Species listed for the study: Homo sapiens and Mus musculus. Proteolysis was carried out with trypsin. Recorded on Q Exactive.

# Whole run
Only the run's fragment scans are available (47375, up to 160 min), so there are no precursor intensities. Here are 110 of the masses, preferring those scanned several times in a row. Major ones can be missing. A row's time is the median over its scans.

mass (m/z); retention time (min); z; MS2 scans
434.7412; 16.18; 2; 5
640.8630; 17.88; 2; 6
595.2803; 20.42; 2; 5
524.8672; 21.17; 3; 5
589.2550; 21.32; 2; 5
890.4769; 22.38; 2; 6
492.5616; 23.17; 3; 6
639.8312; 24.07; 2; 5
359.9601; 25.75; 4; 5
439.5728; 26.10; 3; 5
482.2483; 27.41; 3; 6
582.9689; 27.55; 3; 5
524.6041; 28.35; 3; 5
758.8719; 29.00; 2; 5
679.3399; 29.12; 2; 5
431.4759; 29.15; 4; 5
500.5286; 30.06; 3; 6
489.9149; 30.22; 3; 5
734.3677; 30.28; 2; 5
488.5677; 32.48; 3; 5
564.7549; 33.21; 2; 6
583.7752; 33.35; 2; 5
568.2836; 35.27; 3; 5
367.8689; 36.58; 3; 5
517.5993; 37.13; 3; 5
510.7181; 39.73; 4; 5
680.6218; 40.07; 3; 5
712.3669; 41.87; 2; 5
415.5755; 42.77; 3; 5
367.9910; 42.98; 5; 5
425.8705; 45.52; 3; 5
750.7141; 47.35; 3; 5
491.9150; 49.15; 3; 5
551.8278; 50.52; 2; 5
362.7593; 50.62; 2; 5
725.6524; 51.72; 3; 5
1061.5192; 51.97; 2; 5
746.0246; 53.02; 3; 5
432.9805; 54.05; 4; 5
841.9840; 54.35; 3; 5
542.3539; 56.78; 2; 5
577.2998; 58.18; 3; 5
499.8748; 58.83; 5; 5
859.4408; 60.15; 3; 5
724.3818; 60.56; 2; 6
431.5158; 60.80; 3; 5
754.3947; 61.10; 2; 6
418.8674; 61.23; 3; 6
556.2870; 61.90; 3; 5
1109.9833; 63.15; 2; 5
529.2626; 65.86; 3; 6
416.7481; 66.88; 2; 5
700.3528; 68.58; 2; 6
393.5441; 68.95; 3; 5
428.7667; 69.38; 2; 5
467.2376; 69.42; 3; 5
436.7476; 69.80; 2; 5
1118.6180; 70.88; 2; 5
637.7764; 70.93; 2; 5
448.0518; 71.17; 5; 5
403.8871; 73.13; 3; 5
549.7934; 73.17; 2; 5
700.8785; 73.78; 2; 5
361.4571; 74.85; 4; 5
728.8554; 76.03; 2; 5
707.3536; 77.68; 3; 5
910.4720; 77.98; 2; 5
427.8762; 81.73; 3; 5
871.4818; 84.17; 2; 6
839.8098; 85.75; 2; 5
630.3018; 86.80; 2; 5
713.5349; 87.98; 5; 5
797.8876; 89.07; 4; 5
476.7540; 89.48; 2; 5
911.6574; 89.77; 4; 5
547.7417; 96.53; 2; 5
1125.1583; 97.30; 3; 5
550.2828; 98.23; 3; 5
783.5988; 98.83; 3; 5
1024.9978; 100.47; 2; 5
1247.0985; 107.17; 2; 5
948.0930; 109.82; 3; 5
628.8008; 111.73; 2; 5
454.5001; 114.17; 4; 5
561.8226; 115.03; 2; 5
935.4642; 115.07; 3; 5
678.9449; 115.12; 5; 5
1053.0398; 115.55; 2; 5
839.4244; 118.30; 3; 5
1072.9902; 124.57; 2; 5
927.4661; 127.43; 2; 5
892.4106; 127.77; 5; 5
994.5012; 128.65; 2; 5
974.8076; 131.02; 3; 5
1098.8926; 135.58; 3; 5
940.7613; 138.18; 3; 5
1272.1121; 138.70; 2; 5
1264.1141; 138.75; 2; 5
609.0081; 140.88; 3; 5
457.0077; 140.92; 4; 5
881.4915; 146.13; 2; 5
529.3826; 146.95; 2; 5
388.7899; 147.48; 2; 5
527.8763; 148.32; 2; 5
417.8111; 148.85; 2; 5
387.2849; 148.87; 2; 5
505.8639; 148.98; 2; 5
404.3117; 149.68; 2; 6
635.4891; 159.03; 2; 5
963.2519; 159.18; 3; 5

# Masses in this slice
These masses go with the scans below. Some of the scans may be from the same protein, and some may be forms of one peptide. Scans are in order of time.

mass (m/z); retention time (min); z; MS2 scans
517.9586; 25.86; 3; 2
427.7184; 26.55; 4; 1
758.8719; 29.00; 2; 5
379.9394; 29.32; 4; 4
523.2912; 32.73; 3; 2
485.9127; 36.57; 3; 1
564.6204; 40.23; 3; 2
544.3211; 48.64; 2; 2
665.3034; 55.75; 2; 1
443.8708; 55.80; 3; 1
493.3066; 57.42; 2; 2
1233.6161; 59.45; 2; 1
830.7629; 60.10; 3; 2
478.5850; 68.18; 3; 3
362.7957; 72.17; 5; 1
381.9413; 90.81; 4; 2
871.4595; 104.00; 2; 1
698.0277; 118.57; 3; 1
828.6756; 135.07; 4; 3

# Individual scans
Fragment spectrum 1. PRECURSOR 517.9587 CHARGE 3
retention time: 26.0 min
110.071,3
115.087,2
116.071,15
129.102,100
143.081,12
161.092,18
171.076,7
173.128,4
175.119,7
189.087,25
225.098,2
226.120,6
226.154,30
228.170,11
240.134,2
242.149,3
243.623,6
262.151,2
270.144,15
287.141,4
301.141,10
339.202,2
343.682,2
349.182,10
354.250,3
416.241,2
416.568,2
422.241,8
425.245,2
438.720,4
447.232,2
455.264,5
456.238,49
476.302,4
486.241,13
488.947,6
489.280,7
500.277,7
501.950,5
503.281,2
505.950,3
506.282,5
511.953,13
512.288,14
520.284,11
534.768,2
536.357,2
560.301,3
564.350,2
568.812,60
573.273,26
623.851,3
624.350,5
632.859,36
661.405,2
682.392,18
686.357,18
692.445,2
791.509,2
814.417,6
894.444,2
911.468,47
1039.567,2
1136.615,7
Assignments: y1 (175.119), y2 (262.151), y3 (349.182), y4 (486.241), y4^2 (243.623), y5 (573.273), y5^2 (287.141), y6 (686.357), y6^2 (343.682), y7 (814.417), y8 (911.468), y8^2 (456.238), y9 (1039.567), y9^2 (520.284), y10 (1136.615), y10^2 (568.812), y11^2 (632.859), y11^3 (422.241), y12^2 (682.392), y12^3 (455.264), y13^3 (488.947), b2 (189.087), y8-17 (894.444), y8-18^2 (447.232), y10-17^2 (560.301), y11-18^2 (623.851), y11-17^2 (624.350), b2-18 (171.076), b3-18 (270.144), b8-17^2 (425.245), a2 (161.092), parent-18^3 (511.953), parent-17^3 (512.288), int. SH (225.098), int. PQ (226.120), int. KP (226.154), int. VK (228.170), int. QL (242.149), int. PQL (339.202), int. KPK (354.250), int. PKPQL (564.350), H immonium (110.071), y13^3 isotope (489.280)
Likeliest peptide: STVKPKPQLSHSSR (0.99)
Protein: E3 ubiquitin-protein ligase RBBP6 (RBBP6, Q7Z6E9, Homo sapiens)

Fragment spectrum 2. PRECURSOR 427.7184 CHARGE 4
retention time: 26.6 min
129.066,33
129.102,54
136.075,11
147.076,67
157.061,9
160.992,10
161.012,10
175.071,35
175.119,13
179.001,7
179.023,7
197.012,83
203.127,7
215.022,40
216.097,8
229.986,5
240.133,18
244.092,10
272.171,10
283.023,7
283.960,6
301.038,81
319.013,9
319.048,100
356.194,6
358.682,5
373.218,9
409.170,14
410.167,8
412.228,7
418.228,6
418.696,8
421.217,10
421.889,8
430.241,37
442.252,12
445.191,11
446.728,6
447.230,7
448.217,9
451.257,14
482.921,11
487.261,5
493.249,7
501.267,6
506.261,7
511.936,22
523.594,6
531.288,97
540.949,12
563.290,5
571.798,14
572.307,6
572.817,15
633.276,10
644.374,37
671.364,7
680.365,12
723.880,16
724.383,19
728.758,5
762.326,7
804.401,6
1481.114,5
Assignments: y1 (175.119), y2 (272.171), y3 (373.218), y4 (430.241), y5 (531.288), y6 (644.374), y8^2 (451.257), y10^2 (572.817), y12^2 (680.365), y13^2 (723.880), y13^3 (482.921), y14^3 (511.936), y15^3 (540.949), b2 (175.071), y3-17 (356.194), y4-18 (412.228), y8-18^2 (442.252), y12-18^2 (671.364), b2-18 (157.061), b3-18 (244.092), a2 (147.076), int. KDEK (501.267), y13^2 isotope (724.383)
Likeliest peptide: SSSSSQKDEKITGTPR (0.99)
Protein: E3 ubiquitin-protein ligase RBBP6 (RBBP6, Q7Z6E9, Homo sapiens)

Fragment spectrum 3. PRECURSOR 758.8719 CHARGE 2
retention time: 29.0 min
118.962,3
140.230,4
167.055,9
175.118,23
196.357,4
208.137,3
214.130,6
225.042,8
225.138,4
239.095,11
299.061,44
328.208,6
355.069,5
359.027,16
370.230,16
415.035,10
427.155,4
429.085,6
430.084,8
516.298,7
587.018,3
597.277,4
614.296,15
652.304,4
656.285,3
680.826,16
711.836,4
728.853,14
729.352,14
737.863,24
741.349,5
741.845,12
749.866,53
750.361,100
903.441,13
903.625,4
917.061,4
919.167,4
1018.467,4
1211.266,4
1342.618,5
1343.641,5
Assignments: y1 (175.118), y8 (903.441), y9 (1018.467), y11^2 (652.304), b2 (214.130), b3 (370.230), b5 (614.296), b12 (1342.618), b5-17 (597.277), parent-18^2 (749.866), parent-17^2 (750.361)
Likeliest peptide: GRREDYVGGQSHR (0.90)
Protein: E3 ubiquitin-protein ligase RBBP6 (RBBP6, Q7Z6E9, Homo sapiens)

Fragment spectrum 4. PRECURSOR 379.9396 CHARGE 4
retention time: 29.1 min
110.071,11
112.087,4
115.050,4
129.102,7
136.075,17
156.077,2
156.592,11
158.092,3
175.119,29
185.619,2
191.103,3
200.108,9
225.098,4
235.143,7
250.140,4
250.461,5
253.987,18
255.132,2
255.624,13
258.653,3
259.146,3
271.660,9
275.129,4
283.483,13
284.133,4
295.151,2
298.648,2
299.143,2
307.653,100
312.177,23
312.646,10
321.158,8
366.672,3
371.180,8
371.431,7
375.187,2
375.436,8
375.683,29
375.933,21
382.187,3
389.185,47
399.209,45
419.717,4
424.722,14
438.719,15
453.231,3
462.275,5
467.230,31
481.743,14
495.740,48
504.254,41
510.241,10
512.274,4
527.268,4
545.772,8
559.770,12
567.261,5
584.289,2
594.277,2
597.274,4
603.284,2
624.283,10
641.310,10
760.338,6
Assignments: y1 (175.119), y2 (312.177), y2^2 (156.592), y3 (399.209), y3^2 (200.108), y4 (527.268), y5 (584.289), y6 (641.310), y6^2 (321.158), b3^2 (185.619), b4^2 (250.140), b5^2 (307.653), b6^2 (389.185), b7^2 (438.719), b8^2 (467.230), b9^2 (495.740), b10^2 (559.770), b11^2 (603.284), y1-17 (158.092), y2-17 (295.151), y3-17 (382.187), y3-18^2 (191.103), y4-17 (510.241), y4-18^2 (255.132), y4-17^2 (255.624), y5-17 (567.261), y5-17^2 (284.133), y6-17 (624.283), y6-17^2 (312.646), b5-17 (597.274), b5-18^2 (298.648), b5-17^2 (299.143), b6-17 (760.338), b11-18^2 (594.277), parent-18^4 (375.436), parent-17^4 (375.683), int. GG (115.050), int. SH (225.098), H immonium (110.071), R-17 immonium (112.087), Y immonium (136.075), parent-17^4 isotope (375.933)
Likeliest peptide: GRREDYVGGQSHR (0.99)
Protein: E3 ubiquitin-protein ligase RBBP6 (RBBP6, Q7Z6E9, Homo sapiens)

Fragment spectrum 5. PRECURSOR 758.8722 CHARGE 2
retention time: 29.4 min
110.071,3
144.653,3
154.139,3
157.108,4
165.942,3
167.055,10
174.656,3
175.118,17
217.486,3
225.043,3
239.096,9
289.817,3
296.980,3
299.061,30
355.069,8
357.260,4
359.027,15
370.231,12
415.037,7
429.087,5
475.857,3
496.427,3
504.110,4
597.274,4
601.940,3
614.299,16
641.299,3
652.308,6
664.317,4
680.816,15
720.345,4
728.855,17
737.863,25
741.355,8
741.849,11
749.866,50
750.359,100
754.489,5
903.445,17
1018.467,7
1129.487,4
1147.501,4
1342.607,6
The same precursor as scan 3 and at about the same time. Shared peaks include scan 3's b3, b5, b12, y1, y8, y9 and y11^2.
Assignments: y1 (175.118), y6 (641.299), y8 (903.445), y9 (1018.467), y10 (1147.501), y11^2 (652.308), b3 (370.231), b5 (614.299), b12 (1342.607), y1-18 (157.108), y10-18 (1129.487), b5-17 (597.274), parent-18^2 (749.866), parent-17^2 (750.359), H immonium (110.071)
Likeliest peptide: GRREDYVGGQSHR (0.99)
Protein: E3 ubiquitin-protein ligase RBBP6 (RBBP6, Q7Z6E9, Homo sapiens)

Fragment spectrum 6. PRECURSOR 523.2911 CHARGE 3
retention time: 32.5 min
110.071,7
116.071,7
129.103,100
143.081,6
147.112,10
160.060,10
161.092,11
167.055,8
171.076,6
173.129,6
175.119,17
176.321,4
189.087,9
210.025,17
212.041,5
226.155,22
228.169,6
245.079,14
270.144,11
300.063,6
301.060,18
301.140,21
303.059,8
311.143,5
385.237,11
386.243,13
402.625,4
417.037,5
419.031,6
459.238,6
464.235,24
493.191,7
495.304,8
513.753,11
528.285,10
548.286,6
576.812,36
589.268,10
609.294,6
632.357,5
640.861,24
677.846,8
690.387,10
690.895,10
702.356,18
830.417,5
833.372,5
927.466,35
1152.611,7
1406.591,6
Compared with scan 1, this peptide measures about 16.00 Da heavier. The peaks in common include scan 1's b2 and y1. Shifted by that mass, divided by the ion's charge: that scan's y5 to 589.268, y6 to 702.356, y7 to 830.417, y8 to 927.466, y8^2 to 464.235.
Assignments: y1 (175.119), y5 (589.268), y6 (702.356), y7 (830.417), y8 (927.466), y8^2 (464.235), y9^2 (528.285), y10 (1152.611), y10^2 (576.812), y11^2 (640.861), y12^2 (690.387), b2 (189.087), b2-18 (171.076), b3-18 (270.144), a2 (161.092), H immonium (110.071), y12^2 isotope (690.895)
Likeliest peptide: STVKPKPQLSH[+15.9949]SSR (0.70); alternatively something else (0.30)
Protein: E3 ubiquitin-protein ligase RBBP6 (RBBP6, Q7Z6E9, Homo sapiens), if the peptide is right

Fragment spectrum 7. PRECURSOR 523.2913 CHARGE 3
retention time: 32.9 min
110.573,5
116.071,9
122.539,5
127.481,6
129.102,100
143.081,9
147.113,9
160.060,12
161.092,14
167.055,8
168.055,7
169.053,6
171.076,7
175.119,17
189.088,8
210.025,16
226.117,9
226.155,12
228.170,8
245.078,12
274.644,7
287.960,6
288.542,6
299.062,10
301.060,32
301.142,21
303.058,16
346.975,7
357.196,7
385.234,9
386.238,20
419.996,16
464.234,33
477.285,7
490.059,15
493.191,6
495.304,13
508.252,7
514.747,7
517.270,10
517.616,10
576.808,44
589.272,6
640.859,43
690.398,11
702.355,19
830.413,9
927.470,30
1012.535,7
Relative to scan 1, this peptide measures about 16.00 Da heavier. Recurring here: that scan's b2 and y1. Shifted by that mass, divided by the ion's charge: scan 1's y5 to 589.272, y6 to 702.355, y7 to 830.413, y8 to 927.470, y8^2 to 464.234.
Assignments: y1 (175.119), y5 (589.272), y6 (702.355), y7 (830.413), y8 (927.470), y8^2 (464.234), y10^2 (576.808), y11^2 (640.859), y12^2 (690.398), b2 (189.088), b2-18 (171.076), a2 (161.092), parent-17^3 (517.616)
Likeliest peptide: STVKPKPQLSH[+15.9949]SSR (0.70); alternatively something else (0.30)
Protein: E3 ubiquitin-protein ligase RBBP6 (RBBP6, Q7Z6E9, Homo sapiens), if the peptide is right

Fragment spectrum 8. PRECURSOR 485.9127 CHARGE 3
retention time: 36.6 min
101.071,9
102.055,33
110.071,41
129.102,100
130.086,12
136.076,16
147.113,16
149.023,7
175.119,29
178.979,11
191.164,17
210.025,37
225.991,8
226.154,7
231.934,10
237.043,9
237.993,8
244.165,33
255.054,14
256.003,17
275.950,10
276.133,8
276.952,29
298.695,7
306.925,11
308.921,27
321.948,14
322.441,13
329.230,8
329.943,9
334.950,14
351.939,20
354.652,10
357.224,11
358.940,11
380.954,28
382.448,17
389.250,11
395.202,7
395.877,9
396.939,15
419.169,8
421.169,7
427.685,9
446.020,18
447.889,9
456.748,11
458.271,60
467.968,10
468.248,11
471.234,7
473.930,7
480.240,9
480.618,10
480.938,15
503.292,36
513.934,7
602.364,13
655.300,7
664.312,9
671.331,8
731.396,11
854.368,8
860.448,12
Assignments: y1 (175.119), y3 (389.250), y4 (503.292), y5 (602.364), y6 (731.396), y7 (860.448), y11^2 (664.312), b7 (854.368), b7^2 (427.685), y11-18^2 (655.300), b6-17^2 (354.652), b7-17^2 (419.169), parent-17^3 (480.240), E immonium (102.055), H immonium (110.071)
Likeliest peptide: KSNHEEEVNTLR (0.99)

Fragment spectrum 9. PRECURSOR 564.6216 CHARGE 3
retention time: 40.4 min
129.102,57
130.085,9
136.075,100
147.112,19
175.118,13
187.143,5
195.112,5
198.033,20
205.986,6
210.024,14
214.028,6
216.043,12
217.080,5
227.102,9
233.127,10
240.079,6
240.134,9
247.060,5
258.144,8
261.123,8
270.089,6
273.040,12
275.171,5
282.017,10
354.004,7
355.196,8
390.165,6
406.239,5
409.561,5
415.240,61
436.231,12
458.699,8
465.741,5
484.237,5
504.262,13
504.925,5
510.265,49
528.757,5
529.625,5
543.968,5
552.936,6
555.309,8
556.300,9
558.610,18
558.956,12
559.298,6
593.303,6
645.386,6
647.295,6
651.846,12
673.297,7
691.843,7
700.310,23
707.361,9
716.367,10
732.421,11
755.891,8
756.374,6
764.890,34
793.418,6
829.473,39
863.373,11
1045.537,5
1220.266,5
Assignments: y1 (147.112), y2 (275.171), y5 (645.386), y6 (732.421), y7 (829.473), y7^2 (415.240), y9 (1045.537), y11^2 (651.846), y12^2 (716.367), y13^2 (764.890), y13^3 (510.265), b2 (261.123), b3 (390.165), b5 (647.295), b7 (863.373), y1-18 (129.102), y1-17 (130.085), y2-17 (258.144), y7-18^2 (406.239), y12-18^2 (707.361), y13-18^2 (755.891), y13-17^2 (756.374), a2 (233.127), parent-18^3 (558.610), int. ES (217.080), int. PE (227.102), int. PEK (355.196), int. PEKE (484.237), int. PSEKI (555.309), int. PEKESE (700.310), Y immonium (136.075)
Likeliest peptide: YPEKESEPSEKIQK (0.99)
Protein: E3 ubiquitin-protein ligase RBBP6 (RBBP6, Q7Z6E9, Homo sapiens)

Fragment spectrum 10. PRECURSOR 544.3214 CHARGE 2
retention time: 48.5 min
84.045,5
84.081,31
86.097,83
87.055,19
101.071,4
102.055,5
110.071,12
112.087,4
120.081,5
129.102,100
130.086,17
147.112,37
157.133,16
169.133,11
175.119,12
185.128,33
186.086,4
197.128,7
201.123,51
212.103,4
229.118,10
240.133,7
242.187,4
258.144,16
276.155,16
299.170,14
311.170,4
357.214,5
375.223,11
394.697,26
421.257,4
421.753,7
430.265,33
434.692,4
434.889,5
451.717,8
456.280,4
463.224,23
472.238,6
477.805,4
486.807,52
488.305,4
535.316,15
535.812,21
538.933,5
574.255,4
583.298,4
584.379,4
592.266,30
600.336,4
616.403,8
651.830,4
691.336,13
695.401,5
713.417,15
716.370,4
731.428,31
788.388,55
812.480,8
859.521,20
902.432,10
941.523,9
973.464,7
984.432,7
Assignments: y1 (147.112), y2 (276.155), y3 (375.223), y4 (488.305), y5 (616.403), y6 (731.428), y7 (859.521), y7^2 (430.265), y8^2 (486.807), b2 (229.118), b3 (357.214), b4 (472.238), b5 (600.336), b6 (713.417), b7 (812.480), b8 (941.523), y1-18 (129.102), y1-17 (130.086), y2-18 (258.144), y7-18^2 (421.257), y7-17^2 (421.753), y8-18^2 (477.805), b6-18 (695.401), a2 (201.123), parent-18^2 (535.316), parent-17^2 (535.812), int. LK (242.187), int. DKIV (456.280), E-18 immonium (84.045), K-17 immonium (84.081), L/I immonium (86.097), E immonium (102.055)
Likeliest peptide: DLKDKIVEK (0.99)
Protein: E3 ubiquitin-protein ligase RBBP6 (RBBP6, Q7Z6E9, Homo sapiens)
Probable co-eluting peptide: IANPVEGSSGR (2+), giving y1 (175.119), b2 (185.128), b3 (299.170), y5 (463.224), y6 (592.266), y7 (691.336), y8 (788.388), y9 (902.432), y10 (973.464)

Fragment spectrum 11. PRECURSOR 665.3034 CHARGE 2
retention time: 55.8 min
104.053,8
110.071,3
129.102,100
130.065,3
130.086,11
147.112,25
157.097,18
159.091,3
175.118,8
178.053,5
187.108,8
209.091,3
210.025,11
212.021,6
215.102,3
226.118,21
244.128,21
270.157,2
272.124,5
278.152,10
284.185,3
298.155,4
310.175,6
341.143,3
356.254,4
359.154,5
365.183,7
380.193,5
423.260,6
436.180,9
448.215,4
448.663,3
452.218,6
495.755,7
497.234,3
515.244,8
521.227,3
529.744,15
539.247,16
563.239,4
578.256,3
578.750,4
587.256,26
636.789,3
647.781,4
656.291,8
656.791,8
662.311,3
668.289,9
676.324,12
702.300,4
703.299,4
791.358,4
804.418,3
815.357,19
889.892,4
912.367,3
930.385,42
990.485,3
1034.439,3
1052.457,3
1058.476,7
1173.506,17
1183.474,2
Assignments: y1 (147.112), y2 (278.152), y3 (365.183), y4 (452.218), y5 (539.247), y6 (668.289), y7 (815.357), y8 (930.385), y9 (1058.476), y9^2 (529.744), y10 (1173.506), y10^2 (587.256), y11^2 (636.789), b2 (157.097), b3 (272.124), b5 (515.244), b6 (662.311), b7 (791.358), b10 (1052.457), y1-17 (130.086), y8-18 (912.367), y9-17^2 (521.227), y10-18^2 (578.256), y10-17^2 (578.750), b5-18 (497.234), b10-18 (1034.439), a2 (129.102), a3 (244.128), parent-18^2 (656.291), parent-17^2 (656.791), int. VD-28 (187.108), int. VD (215.102), int. DKD (359.154), M immonium (104.053)
Likeliest peptide: GVDKDFESSSMK (0.99)
Protein: E3 ubiquitin-protein ligase RBBP6 (RBBP6, Q7Z6E9, Homo sapiens)

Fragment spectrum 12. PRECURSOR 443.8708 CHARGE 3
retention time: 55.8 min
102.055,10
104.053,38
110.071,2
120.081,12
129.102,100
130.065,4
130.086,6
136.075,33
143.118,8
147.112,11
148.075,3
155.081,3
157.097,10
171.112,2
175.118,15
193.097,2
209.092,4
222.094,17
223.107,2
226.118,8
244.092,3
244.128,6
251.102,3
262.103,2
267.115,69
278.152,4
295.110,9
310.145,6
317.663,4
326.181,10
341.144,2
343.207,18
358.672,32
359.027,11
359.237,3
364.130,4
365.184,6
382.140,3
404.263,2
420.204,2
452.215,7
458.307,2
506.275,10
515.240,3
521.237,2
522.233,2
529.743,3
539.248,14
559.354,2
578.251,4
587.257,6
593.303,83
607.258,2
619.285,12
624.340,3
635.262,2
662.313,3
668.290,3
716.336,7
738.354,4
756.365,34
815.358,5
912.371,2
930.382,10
The same neutral mass as scan 11, at another charge and at about the same time. The peaks in common include scan 11's y3, y4, y5, y6, y7, y8, y9^2 and y10^2.
Assignments: y1 (147.112), y2 (278.152), y3 (365.184), y4 (452.215), y5 (539.248), y6 (668.290), y7 (815.358), y8 (930.382), y9^2 (529.743), y10^2 (587.257), b2 (157.097), b5 (515.240), b6 (662.313), y1-17 (130.086), y5-18 (521.237), y8-18 (912.371), y10-18^2 (578.251), a2 (129.102), a3 (244.128), int. SSS-18 (244.092), int. SSS (262.103), E immonium (102.055), M immonium (104.053), F immonium (120.081)
Likeliest peptide: GVDKDFESSSMK (0.99)
Protein: E3 ubiquitin-protein ligase RBBP6 (RBBP6, Q7Z6E9, Homo sapiens)
Probable co-eluting peptide: MYSYPAR (2+), giving y1 (175.118), b2 (295.110), y3 (343.207), b3 (382.140), y5 (593.303), y6 (756.365)

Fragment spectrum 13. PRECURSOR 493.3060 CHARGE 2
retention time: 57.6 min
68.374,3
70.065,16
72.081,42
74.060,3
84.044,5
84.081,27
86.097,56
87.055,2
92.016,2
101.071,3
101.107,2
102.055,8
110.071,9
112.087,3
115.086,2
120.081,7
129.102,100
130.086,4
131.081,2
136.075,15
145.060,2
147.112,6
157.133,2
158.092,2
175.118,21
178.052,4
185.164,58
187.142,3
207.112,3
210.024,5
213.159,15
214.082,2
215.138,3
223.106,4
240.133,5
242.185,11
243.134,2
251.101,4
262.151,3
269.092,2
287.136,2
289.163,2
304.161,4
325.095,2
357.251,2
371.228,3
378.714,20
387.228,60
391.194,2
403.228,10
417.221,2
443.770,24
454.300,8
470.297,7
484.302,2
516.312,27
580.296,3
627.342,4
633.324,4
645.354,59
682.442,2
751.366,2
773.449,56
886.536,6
Assignments: y1 (175.118), y2 (304.161), y3 (403.228), y4 (516.312), y5 (645.354), y6 (773.449), y6^2 (387.228), y7 (886.536), y7^2 (443.770), b2 (213.159), b4 (470.297), b6 (682.442), y1-17 (158.092), y2-17 (287.136), y5-18 (627.342), y6-17^2 (378.714), a2 (185.164), parent-18^2 (484.302), int. EI-28 (215.138), int. LK (242.185), int. EI (243.134), int. LKE (371.228), V immonium (72.081), E-18 immonium (84.044), K-17 immonium (84.081), L/I immonium (86.097), K immonium (101.107), E immonium (102.055), R-17 immonium (112.087)
Likeliest peptide: VLKEIVER (0.99)
Protein: Caprin-1 (CAPRIN1, Q14444, Homo sapiens)

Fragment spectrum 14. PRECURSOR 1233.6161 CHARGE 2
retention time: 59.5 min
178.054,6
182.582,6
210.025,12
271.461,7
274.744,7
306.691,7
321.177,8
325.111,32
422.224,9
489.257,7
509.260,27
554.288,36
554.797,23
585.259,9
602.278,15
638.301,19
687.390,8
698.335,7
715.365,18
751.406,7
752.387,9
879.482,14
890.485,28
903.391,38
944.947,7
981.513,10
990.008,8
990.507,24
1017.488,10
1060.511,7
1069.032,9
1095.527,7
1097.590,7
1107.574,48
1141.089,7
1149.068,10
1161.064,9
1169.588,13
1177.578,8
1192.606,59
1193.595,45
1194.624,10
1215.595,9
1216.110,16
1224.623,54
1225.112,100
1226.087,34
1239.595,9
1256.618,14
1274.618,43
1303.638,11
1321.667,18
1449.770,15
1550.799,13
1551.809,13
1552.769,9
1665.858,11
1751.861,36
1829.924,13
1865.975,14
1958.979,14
Assignments: y3 (321.177), y4 (422.224), y5 (509.260), y6 (638.301), y8 (879.482), y11 (1192.606), y12 (1321.667), y13 (1449.770), y14 (1550.799), y16 (1751.861), y18^2 (990.008), b6 (602.278), b7 (715.365), b10 (1017.488), b12 (1274.618), y9-18 (990.507), y12-18 (1303.638), b6-17 (585.259), b7-17 (698.335), b12-18 (1256.618), parent-18^2 (1224.623), parent-17^2 (1225.112), y14 isotope (1551.809)
Likeliest peptide: IGSTENISNTKEPSEKLESTSSK (0.99)
Protein: E3 ubiquitin-protein ligase RBBP6 (RBBP6, Q7Z6E9, Homo sapiens)

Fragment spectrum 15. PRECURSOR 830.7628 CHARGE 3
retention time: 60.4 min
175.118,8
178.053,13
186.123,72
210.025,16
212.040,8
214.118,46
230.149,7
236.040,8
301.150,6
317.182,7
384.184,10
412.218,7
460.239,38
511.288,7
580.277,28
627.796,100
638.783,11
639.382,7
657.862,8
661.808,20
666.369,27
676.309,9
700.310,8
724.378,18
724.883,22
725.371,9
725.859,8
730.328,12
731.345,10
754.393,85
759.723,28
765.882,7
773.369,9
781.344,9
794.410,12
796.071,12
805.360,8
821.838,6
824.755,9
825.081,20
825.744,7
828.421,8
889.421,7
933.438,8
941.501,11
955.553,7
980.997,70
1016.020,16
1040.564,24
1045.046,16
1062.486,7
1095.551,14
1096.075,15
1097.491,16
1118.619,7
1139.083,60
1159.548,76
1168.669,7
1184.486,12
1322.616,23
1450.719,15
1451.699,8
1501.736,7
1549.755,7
Assignments: y4 (460.239), y6 (676.309), y7 (805.360), y8 (933.438), y9 (1062.486), y10 (1159.548), y10^2 (580.277), y11 (1322.616), y11^2 (661.808), y12 (1450.719), y12^2 (725.859), y13 (1549.755), y17^2 (980.997), y18^2 (1045.046), y19^2 (1095.551), y20^2 (1139.083), y20^3 (759.723), b2 (214.118), b3 (301.150), b8 (828.421), b9 (941.501), b10 (1040.564), b11 (1168.669), b12^2 (666.369), b18^2 (1016.020), b4-18 (384.184), b12-17^2 (657.862), a2 (186.123), parent-18^3 (824.755), parent-17^3 (825.081), int. TK (230.149), int. STK (317.182), int. PSNI (412.218), int. PSNIV (511.288), int. PSNIVK (639.382), int. PEKESE (700.310)
Likeliest peptide: NVSTKPSNIVKYPEKESEPSEK (0.99)
Protein: E3 ubiquitin-protein ligase RBBP6 (RBBP6, Q7Z6E9, Homo sapiens)

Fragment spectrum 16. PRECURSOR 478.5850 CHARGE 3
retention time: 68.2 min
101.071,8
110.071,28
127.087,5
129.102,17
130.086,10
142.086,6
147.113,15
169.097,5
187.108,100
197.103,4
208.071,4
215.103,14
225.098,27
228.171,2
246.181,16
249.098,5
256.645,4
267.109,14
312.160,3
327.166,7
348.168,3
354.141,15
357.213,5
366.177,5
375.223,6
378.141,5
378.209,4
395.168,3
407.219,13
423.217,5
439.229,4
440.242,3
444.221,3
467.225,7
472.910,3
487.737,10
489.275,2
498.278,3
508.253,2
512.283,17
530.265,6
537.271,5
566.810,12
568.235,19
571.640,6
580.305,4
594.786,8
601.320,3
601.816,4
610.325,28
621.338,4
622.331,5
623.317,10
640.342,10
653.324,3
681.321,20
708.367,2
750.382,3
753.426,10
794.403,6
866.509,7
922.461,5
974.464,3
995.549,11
Assignments: y1 (147.113), y2 (246.181), y3 (375.223), y4 (512.283), y4^2 (256.645), y5 (640.342), y6 (753.426), y7 (866.509), y8 (995.549), y8^2 (498.278), y9^2 (566.810), y9^3 (378.209), y10^2 (610.325), y10^3 (407.219), y11^3 (440.242), b2 (215.103), b5 (568.235), b6 (681.321), b7 (794.403), b8 (922.461), b9^2 (530.265), b10^2 (594.786), y1-18 (129.102), y1-17 (130.086), y2-18 (228.171), y3-18 (357.213), y5-18 (622.331), y5-17 (623.317), y5-17^2 (312.160), y8-18^2 (489.275), y10-18^2 (601.320), y10-17^2 (601.816), a2 (187.108), a6 (653.324), parent-17^3 (472.910), int. SH-28 (197.103), int. SH (225.098), int. HE-18 (249.098), int. HE (267.109), int. HEV-18 (348.168), int. SHE (354.141), int. HEV (366.177), int. QHE (395.168), int. SHEI (467.225), int. IQHE (508.253), Q immonium (101.071), H immonium (110.071)
Likeliest peptide: DVSHEIIQHEVK (0.99)
Protein: E3 ubiquitin-protein ligase RBBP6 (RBBP6, Q7Z6E9, Homo sapiens)

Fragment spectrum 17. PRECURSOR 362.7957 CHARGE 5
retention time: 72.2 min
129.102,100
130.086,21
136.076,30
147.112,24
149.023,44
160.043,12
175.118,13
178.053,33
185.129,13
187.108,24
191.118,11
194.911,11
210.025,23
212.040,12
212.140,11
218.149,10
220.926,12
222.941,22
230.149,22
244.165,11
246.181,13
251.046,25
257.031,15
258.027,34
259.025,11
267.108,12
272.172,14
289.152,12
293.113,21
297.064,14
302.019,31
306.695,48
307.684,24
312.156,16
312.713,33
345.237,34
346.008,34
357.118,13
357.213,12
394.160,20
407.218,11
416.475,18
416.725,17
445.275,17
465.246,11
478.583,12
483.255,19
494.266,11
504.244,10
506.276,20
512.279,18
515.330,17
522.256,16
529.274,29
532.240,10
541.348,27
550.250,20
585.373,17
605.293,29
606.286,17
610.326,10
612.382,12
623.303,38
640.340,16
Compared with scan 16, this peptide measures about 376.21 Da heavier. Recurring here: that scan's y1, y2, y4, y5, y10^2 and y10^3.
Assignments: y1 (147.112), y2 (246.181), y4 (512.279), y5 (640.340), y10^2 (610.326), y10^3 (407.218), y12^3 (478.583), b9^2 (529.274), y1-18 (129.102), y1-17 (130.086), y3-18 (357.213), y4-18 (494.266), y5-17^2 (312.156)
Likeliest peptide: FTKDVSHEIIQHEVK (0.99)
Protein: E3 ubiquitin-protein ligase RBBP6 (RBBP6, Q7Z6E9, Homo sapiens)

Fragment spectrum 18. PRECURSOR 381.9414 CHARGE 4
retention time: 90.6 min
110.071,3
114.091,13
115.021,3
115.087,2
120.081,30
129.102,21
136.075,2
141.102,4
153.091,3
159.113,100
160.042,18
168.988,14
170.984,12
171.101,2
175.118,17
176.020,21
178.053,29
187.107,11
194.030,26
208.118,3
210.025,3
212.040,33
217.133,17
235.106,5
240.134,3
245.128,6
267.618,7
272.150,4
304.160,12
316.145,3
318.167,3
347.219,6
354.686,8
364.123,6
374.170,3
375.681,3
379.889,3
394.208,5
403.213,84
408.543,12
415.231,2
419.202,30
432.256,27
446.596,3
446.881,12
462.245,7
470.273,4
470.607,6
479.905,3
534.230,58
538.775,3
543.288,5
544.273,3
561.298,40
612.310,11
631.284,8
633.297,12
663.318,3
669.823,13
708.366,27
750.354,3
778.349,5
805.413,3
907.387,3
Assignments: y1 (175.118), y2 (304.160), y3 (432.256), y4 (561.298), y5 (708.366), y5^2 (354.686), y6 (805.413), y6^2 (403.213), y8^2 (538.775), y9^2 (612.310), y9^3 (408.543), y10^2 (669.823), y10^3 (446.881), y11^3 (479.905), b2 (187.107), y3-17 (415.231), y3-17^2 (208.118), y4-18 (543.288), y4-17 (544.273), y4-18^2 (272.150), y6-18^2 (394.208), a2 (159.113), int. PF-28 (217.133), int. PF (245.128), int. PFE (374.170), int. DFR (419.202), int. DFRD (534.230), F immonium (120.081)
Likeliest peptide: SVDFRDPFEKER (0.99)
Protein: E3 ubiquitin-protein ligase RBBP6 (RBBP6, Q7Z6E9, Homo sapiens)

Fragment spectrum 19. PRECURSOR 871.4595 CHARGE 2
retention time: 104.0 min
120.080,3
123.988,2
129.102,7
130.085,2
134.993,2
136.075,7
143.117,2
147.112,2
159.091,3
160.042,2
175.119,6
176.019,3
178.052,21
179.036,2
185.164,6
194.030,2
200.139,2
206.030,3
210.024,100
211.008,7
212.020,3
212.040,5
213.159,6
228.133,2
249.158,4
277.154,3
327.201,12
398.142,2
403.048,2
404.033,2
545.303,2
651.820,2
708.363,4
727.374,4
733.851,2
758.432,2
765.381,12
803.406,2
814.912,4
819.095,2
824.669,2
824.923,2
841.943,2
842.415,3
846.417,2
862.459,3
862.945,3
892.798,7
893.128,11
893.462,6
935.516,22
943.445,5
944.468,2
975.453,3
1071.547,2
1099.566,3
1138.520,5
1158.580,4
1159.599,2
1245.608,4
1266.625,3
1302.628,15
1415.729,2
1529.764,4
Assignments: y1 (175.119), y5 (727.374), y6 (842.415), y7 (943.445), y8 (1071.547), y9 (1158.580), y10 (1245.608), y11 (1302.628), y11^2 (651.820), y12 (1415.729), y12^2 (708.363), y13 (1529.764), y13^2 (765.381), y14^2 (814.912), b2 (213.159), b3 (327.201), a2 (185.164), parent-18^2 (862.459), parent-17^2 (862.945), F immonium (120.080), Y immonium (136.075)
Likeliest peptide: IVNLGSSKTDLFYER (0.99)
Protein: PHD finger-like domain-containing protein 5A (PHF5A, Q7RTV0, Homo sapiens)

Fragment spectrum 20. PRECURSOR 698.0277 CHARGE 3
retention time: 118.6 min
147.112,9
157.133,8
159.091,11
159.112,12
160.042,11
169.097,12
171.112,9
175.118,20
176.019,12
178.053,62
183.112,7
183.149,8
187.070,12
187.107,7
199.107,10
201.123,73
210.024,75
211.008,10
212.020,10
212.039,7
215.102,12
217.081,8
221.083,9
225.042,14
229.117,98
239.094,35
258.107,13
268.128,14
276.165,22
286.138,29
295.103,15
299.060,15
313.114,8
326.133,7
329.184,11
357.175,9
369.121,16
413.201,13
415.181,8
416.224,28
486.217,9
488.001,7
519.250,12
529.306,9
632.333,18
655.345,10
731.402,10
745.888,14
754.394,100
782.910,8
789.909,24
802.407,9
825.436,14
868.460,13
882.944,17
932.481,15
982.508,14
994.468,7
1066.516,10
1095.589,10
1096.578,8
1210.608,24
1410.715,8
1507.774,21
Assignments: y1 (175.118), y2 (276.165), y4 (519.250), y5 (632.333), y6 (731.402), y7 (868.460), y8 (982.508), y9 (1095.589), y10 (1210.608), y11^2 (655.345), y12 (1410.715), y13 (1507.774), y13^2 (754.394), y14^2 (789.909), y15^2 (825.436), y16^2 (882.944), y17^2 (932.481), b2 (229.117), y13-17^2 (745.888), a2 (201.123), int. AP (169.097), int. PT-28 (171.112), int. DA (187.070), int. VD-28 (187.107), int. PT (199.107), int. VD (215.102), int. DAA (258.107), int. VDA (286.138), int. LNE (357.175), int. PTVD (413.201), int. EVDA (415.181)
Likeliest peptide: VEVDAAPTVDLNHVLNETR (0.99)

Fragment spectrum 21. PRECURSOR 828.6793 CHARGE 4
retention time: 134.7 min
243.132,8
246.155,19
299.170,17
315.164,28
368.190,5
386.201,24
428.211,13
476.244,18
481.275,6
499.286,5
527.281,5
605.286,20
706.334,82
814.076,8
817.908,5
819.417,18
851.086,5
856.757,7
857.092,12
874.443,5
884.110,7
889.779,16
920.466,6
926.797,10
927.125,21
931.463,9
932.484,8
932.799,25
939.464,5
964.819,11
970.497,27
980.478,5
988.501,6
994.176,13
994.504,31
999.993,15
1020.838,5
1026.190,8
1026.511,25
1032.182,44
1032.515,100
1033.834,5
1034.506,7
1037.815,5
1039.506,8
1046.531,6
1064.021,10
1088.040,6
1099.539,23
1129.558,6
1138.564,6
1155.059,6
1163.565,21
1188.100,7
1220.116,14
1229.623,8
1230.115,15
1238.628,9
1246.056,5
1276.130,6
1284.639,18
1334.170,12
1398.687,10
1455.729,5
Assignments: y2 (246.155), y16^2 (931.463), y17^2 (999.993), y18^2 (1064.021), y19^2 (1099.539), y20^2 (1163.565), y21^2 (1220.116), y22^2 (1284.639), y22^3 (856.757), b3 (315.164), b4 (386.201), b5 (499.286), y20-17^2 (1155.059), y22-17^2 (1276.130), b4-18 (368.190), b5-18 (481.275), int. NAL (299.170), int. NALE (428.211), y22^3 isotope (857.092)
Likeliest peptide: TVNALEIELQAQHELRNSLENTLTESEAR via the M+3 peak (0.90)
Protein: Keratin, type I cuticular Ha3-I (Krt33a, Q8K0Y2, Mus musculus) (or a close relative), a common contaminant

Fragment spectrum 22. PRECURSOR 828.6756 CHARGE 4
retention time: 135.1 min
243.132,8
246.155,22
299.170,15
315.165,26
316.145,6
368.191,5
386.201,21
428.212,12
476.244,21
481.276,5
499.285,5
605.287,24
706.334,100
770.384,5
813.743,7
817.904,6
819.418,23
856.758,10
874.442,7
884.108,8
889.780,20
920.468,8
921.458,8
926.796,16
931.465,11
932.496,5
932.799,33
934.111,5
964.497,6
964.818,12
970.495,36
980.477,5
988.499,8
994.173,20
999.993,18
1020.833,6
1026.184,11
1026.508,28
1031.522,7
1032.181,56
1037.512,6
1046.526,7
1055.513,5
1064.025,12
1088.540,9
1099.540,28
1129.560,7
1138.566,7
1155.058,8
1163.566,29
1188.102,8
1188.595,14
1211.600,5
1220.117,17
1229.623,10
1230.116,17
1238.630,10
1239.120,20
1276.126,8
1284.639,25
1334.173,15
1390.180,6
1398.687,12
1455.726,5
Assignments: y2 (246.155), y16^2 (931.465), y17^2 (999.993), y18^2 (1064.025), y19^2 (1099.540), y20^2 (1163.566), y21^2 (1220.117), y21^3 (813.743), y22^2 (1284.639), y22^3 (856.758), b3 (315.165), b4 (386.201), b5 (499.285), y18-17^2 (1055.513), y20-17^2 (1155.058), y21-17^2 (1211.600), y22-17^2 (1276.126), b4-18 (368.191), b5-18 (481.276), int. NAL (299.170), int. NALE (428.212)
Likeliest peptide: TVNALEIELQAQHELRNSLENTLTESEAR via the M+3 peak (0.90)
Protein: Keratin, type I cuticular Ha3-I (Krt33a, Q8K0Y2, Mus musculus) (or a close relative), a common contaminant

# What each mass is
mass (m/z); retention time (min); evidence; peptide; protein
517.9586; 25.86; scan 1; STVKPKPQLSHSSR; RBBP6
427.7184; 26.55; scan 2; SSSSSQKDEKITGTPR; RBBP6
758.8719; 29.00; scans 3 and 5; GRREDYVGGQSHR; RBBP6
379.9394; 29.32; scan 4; GRREDYVGGQSHR; RBBP6
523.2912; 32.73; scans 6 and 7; STVKPKPQLSH[+15.9949]SSR (uncertain); RBBP6, if the peptide is right
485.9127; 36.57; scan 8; KSNHEEEVNTLR; -
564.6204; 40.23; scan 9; YPEKESEPSEKIQK; RBBP6
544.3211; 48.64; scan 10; DLKDKIVEK; RBBP6
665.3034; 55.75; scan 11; GVDKDFESSSMK; RBBP6
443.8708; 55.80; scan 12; GVDKDFESSSMK; RBBP6
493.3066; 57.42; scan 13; VLKEIVER; CAPRIN1
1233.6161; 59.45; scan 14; IGSTENISNTKEPSEKLESTSSK; RBBP6
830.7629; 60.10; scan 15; NVSTKPSNIVKYPEKESEPSEK; RBBP6
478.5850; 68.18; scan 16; DVSHEIIQHEVK; RBBP6
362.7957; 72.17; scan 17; FTKDVSHEIIQHEVK; RBBP6
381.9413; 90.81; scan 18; SVDFRDPFEKER; RBBP6
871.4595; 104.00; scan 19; IVNLGSSKTDLFYER; PHF5A
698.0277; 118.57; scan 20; VEVDAAPTVDLNHVLNETR; -
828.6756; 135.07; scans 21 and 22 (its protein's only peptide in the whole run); TVNALEIELQAQHELRNSLENTLTESEAR via the M+3 peak; Krt33a of Mus musculus (or a close relative), a contaminant (rests on one peptide)

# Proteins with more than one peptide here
- Scans 1, 2, 3, 4, 5, 9, 10, 11, 12, 14, 15, 16, 17 and 18: 11 peptides of E3 ubiquitin-protein ligase RBBP6 (RBBP6, Q7Z6E9, Homo sapiens). These scans cover residues 815-826, 878-890, 1074-1089, 1155-1166, 1219-1241, 1351-1390, 1610-1623 and 1664-1672 of its 1792 residues. Scans 6 and 7 may belong here too.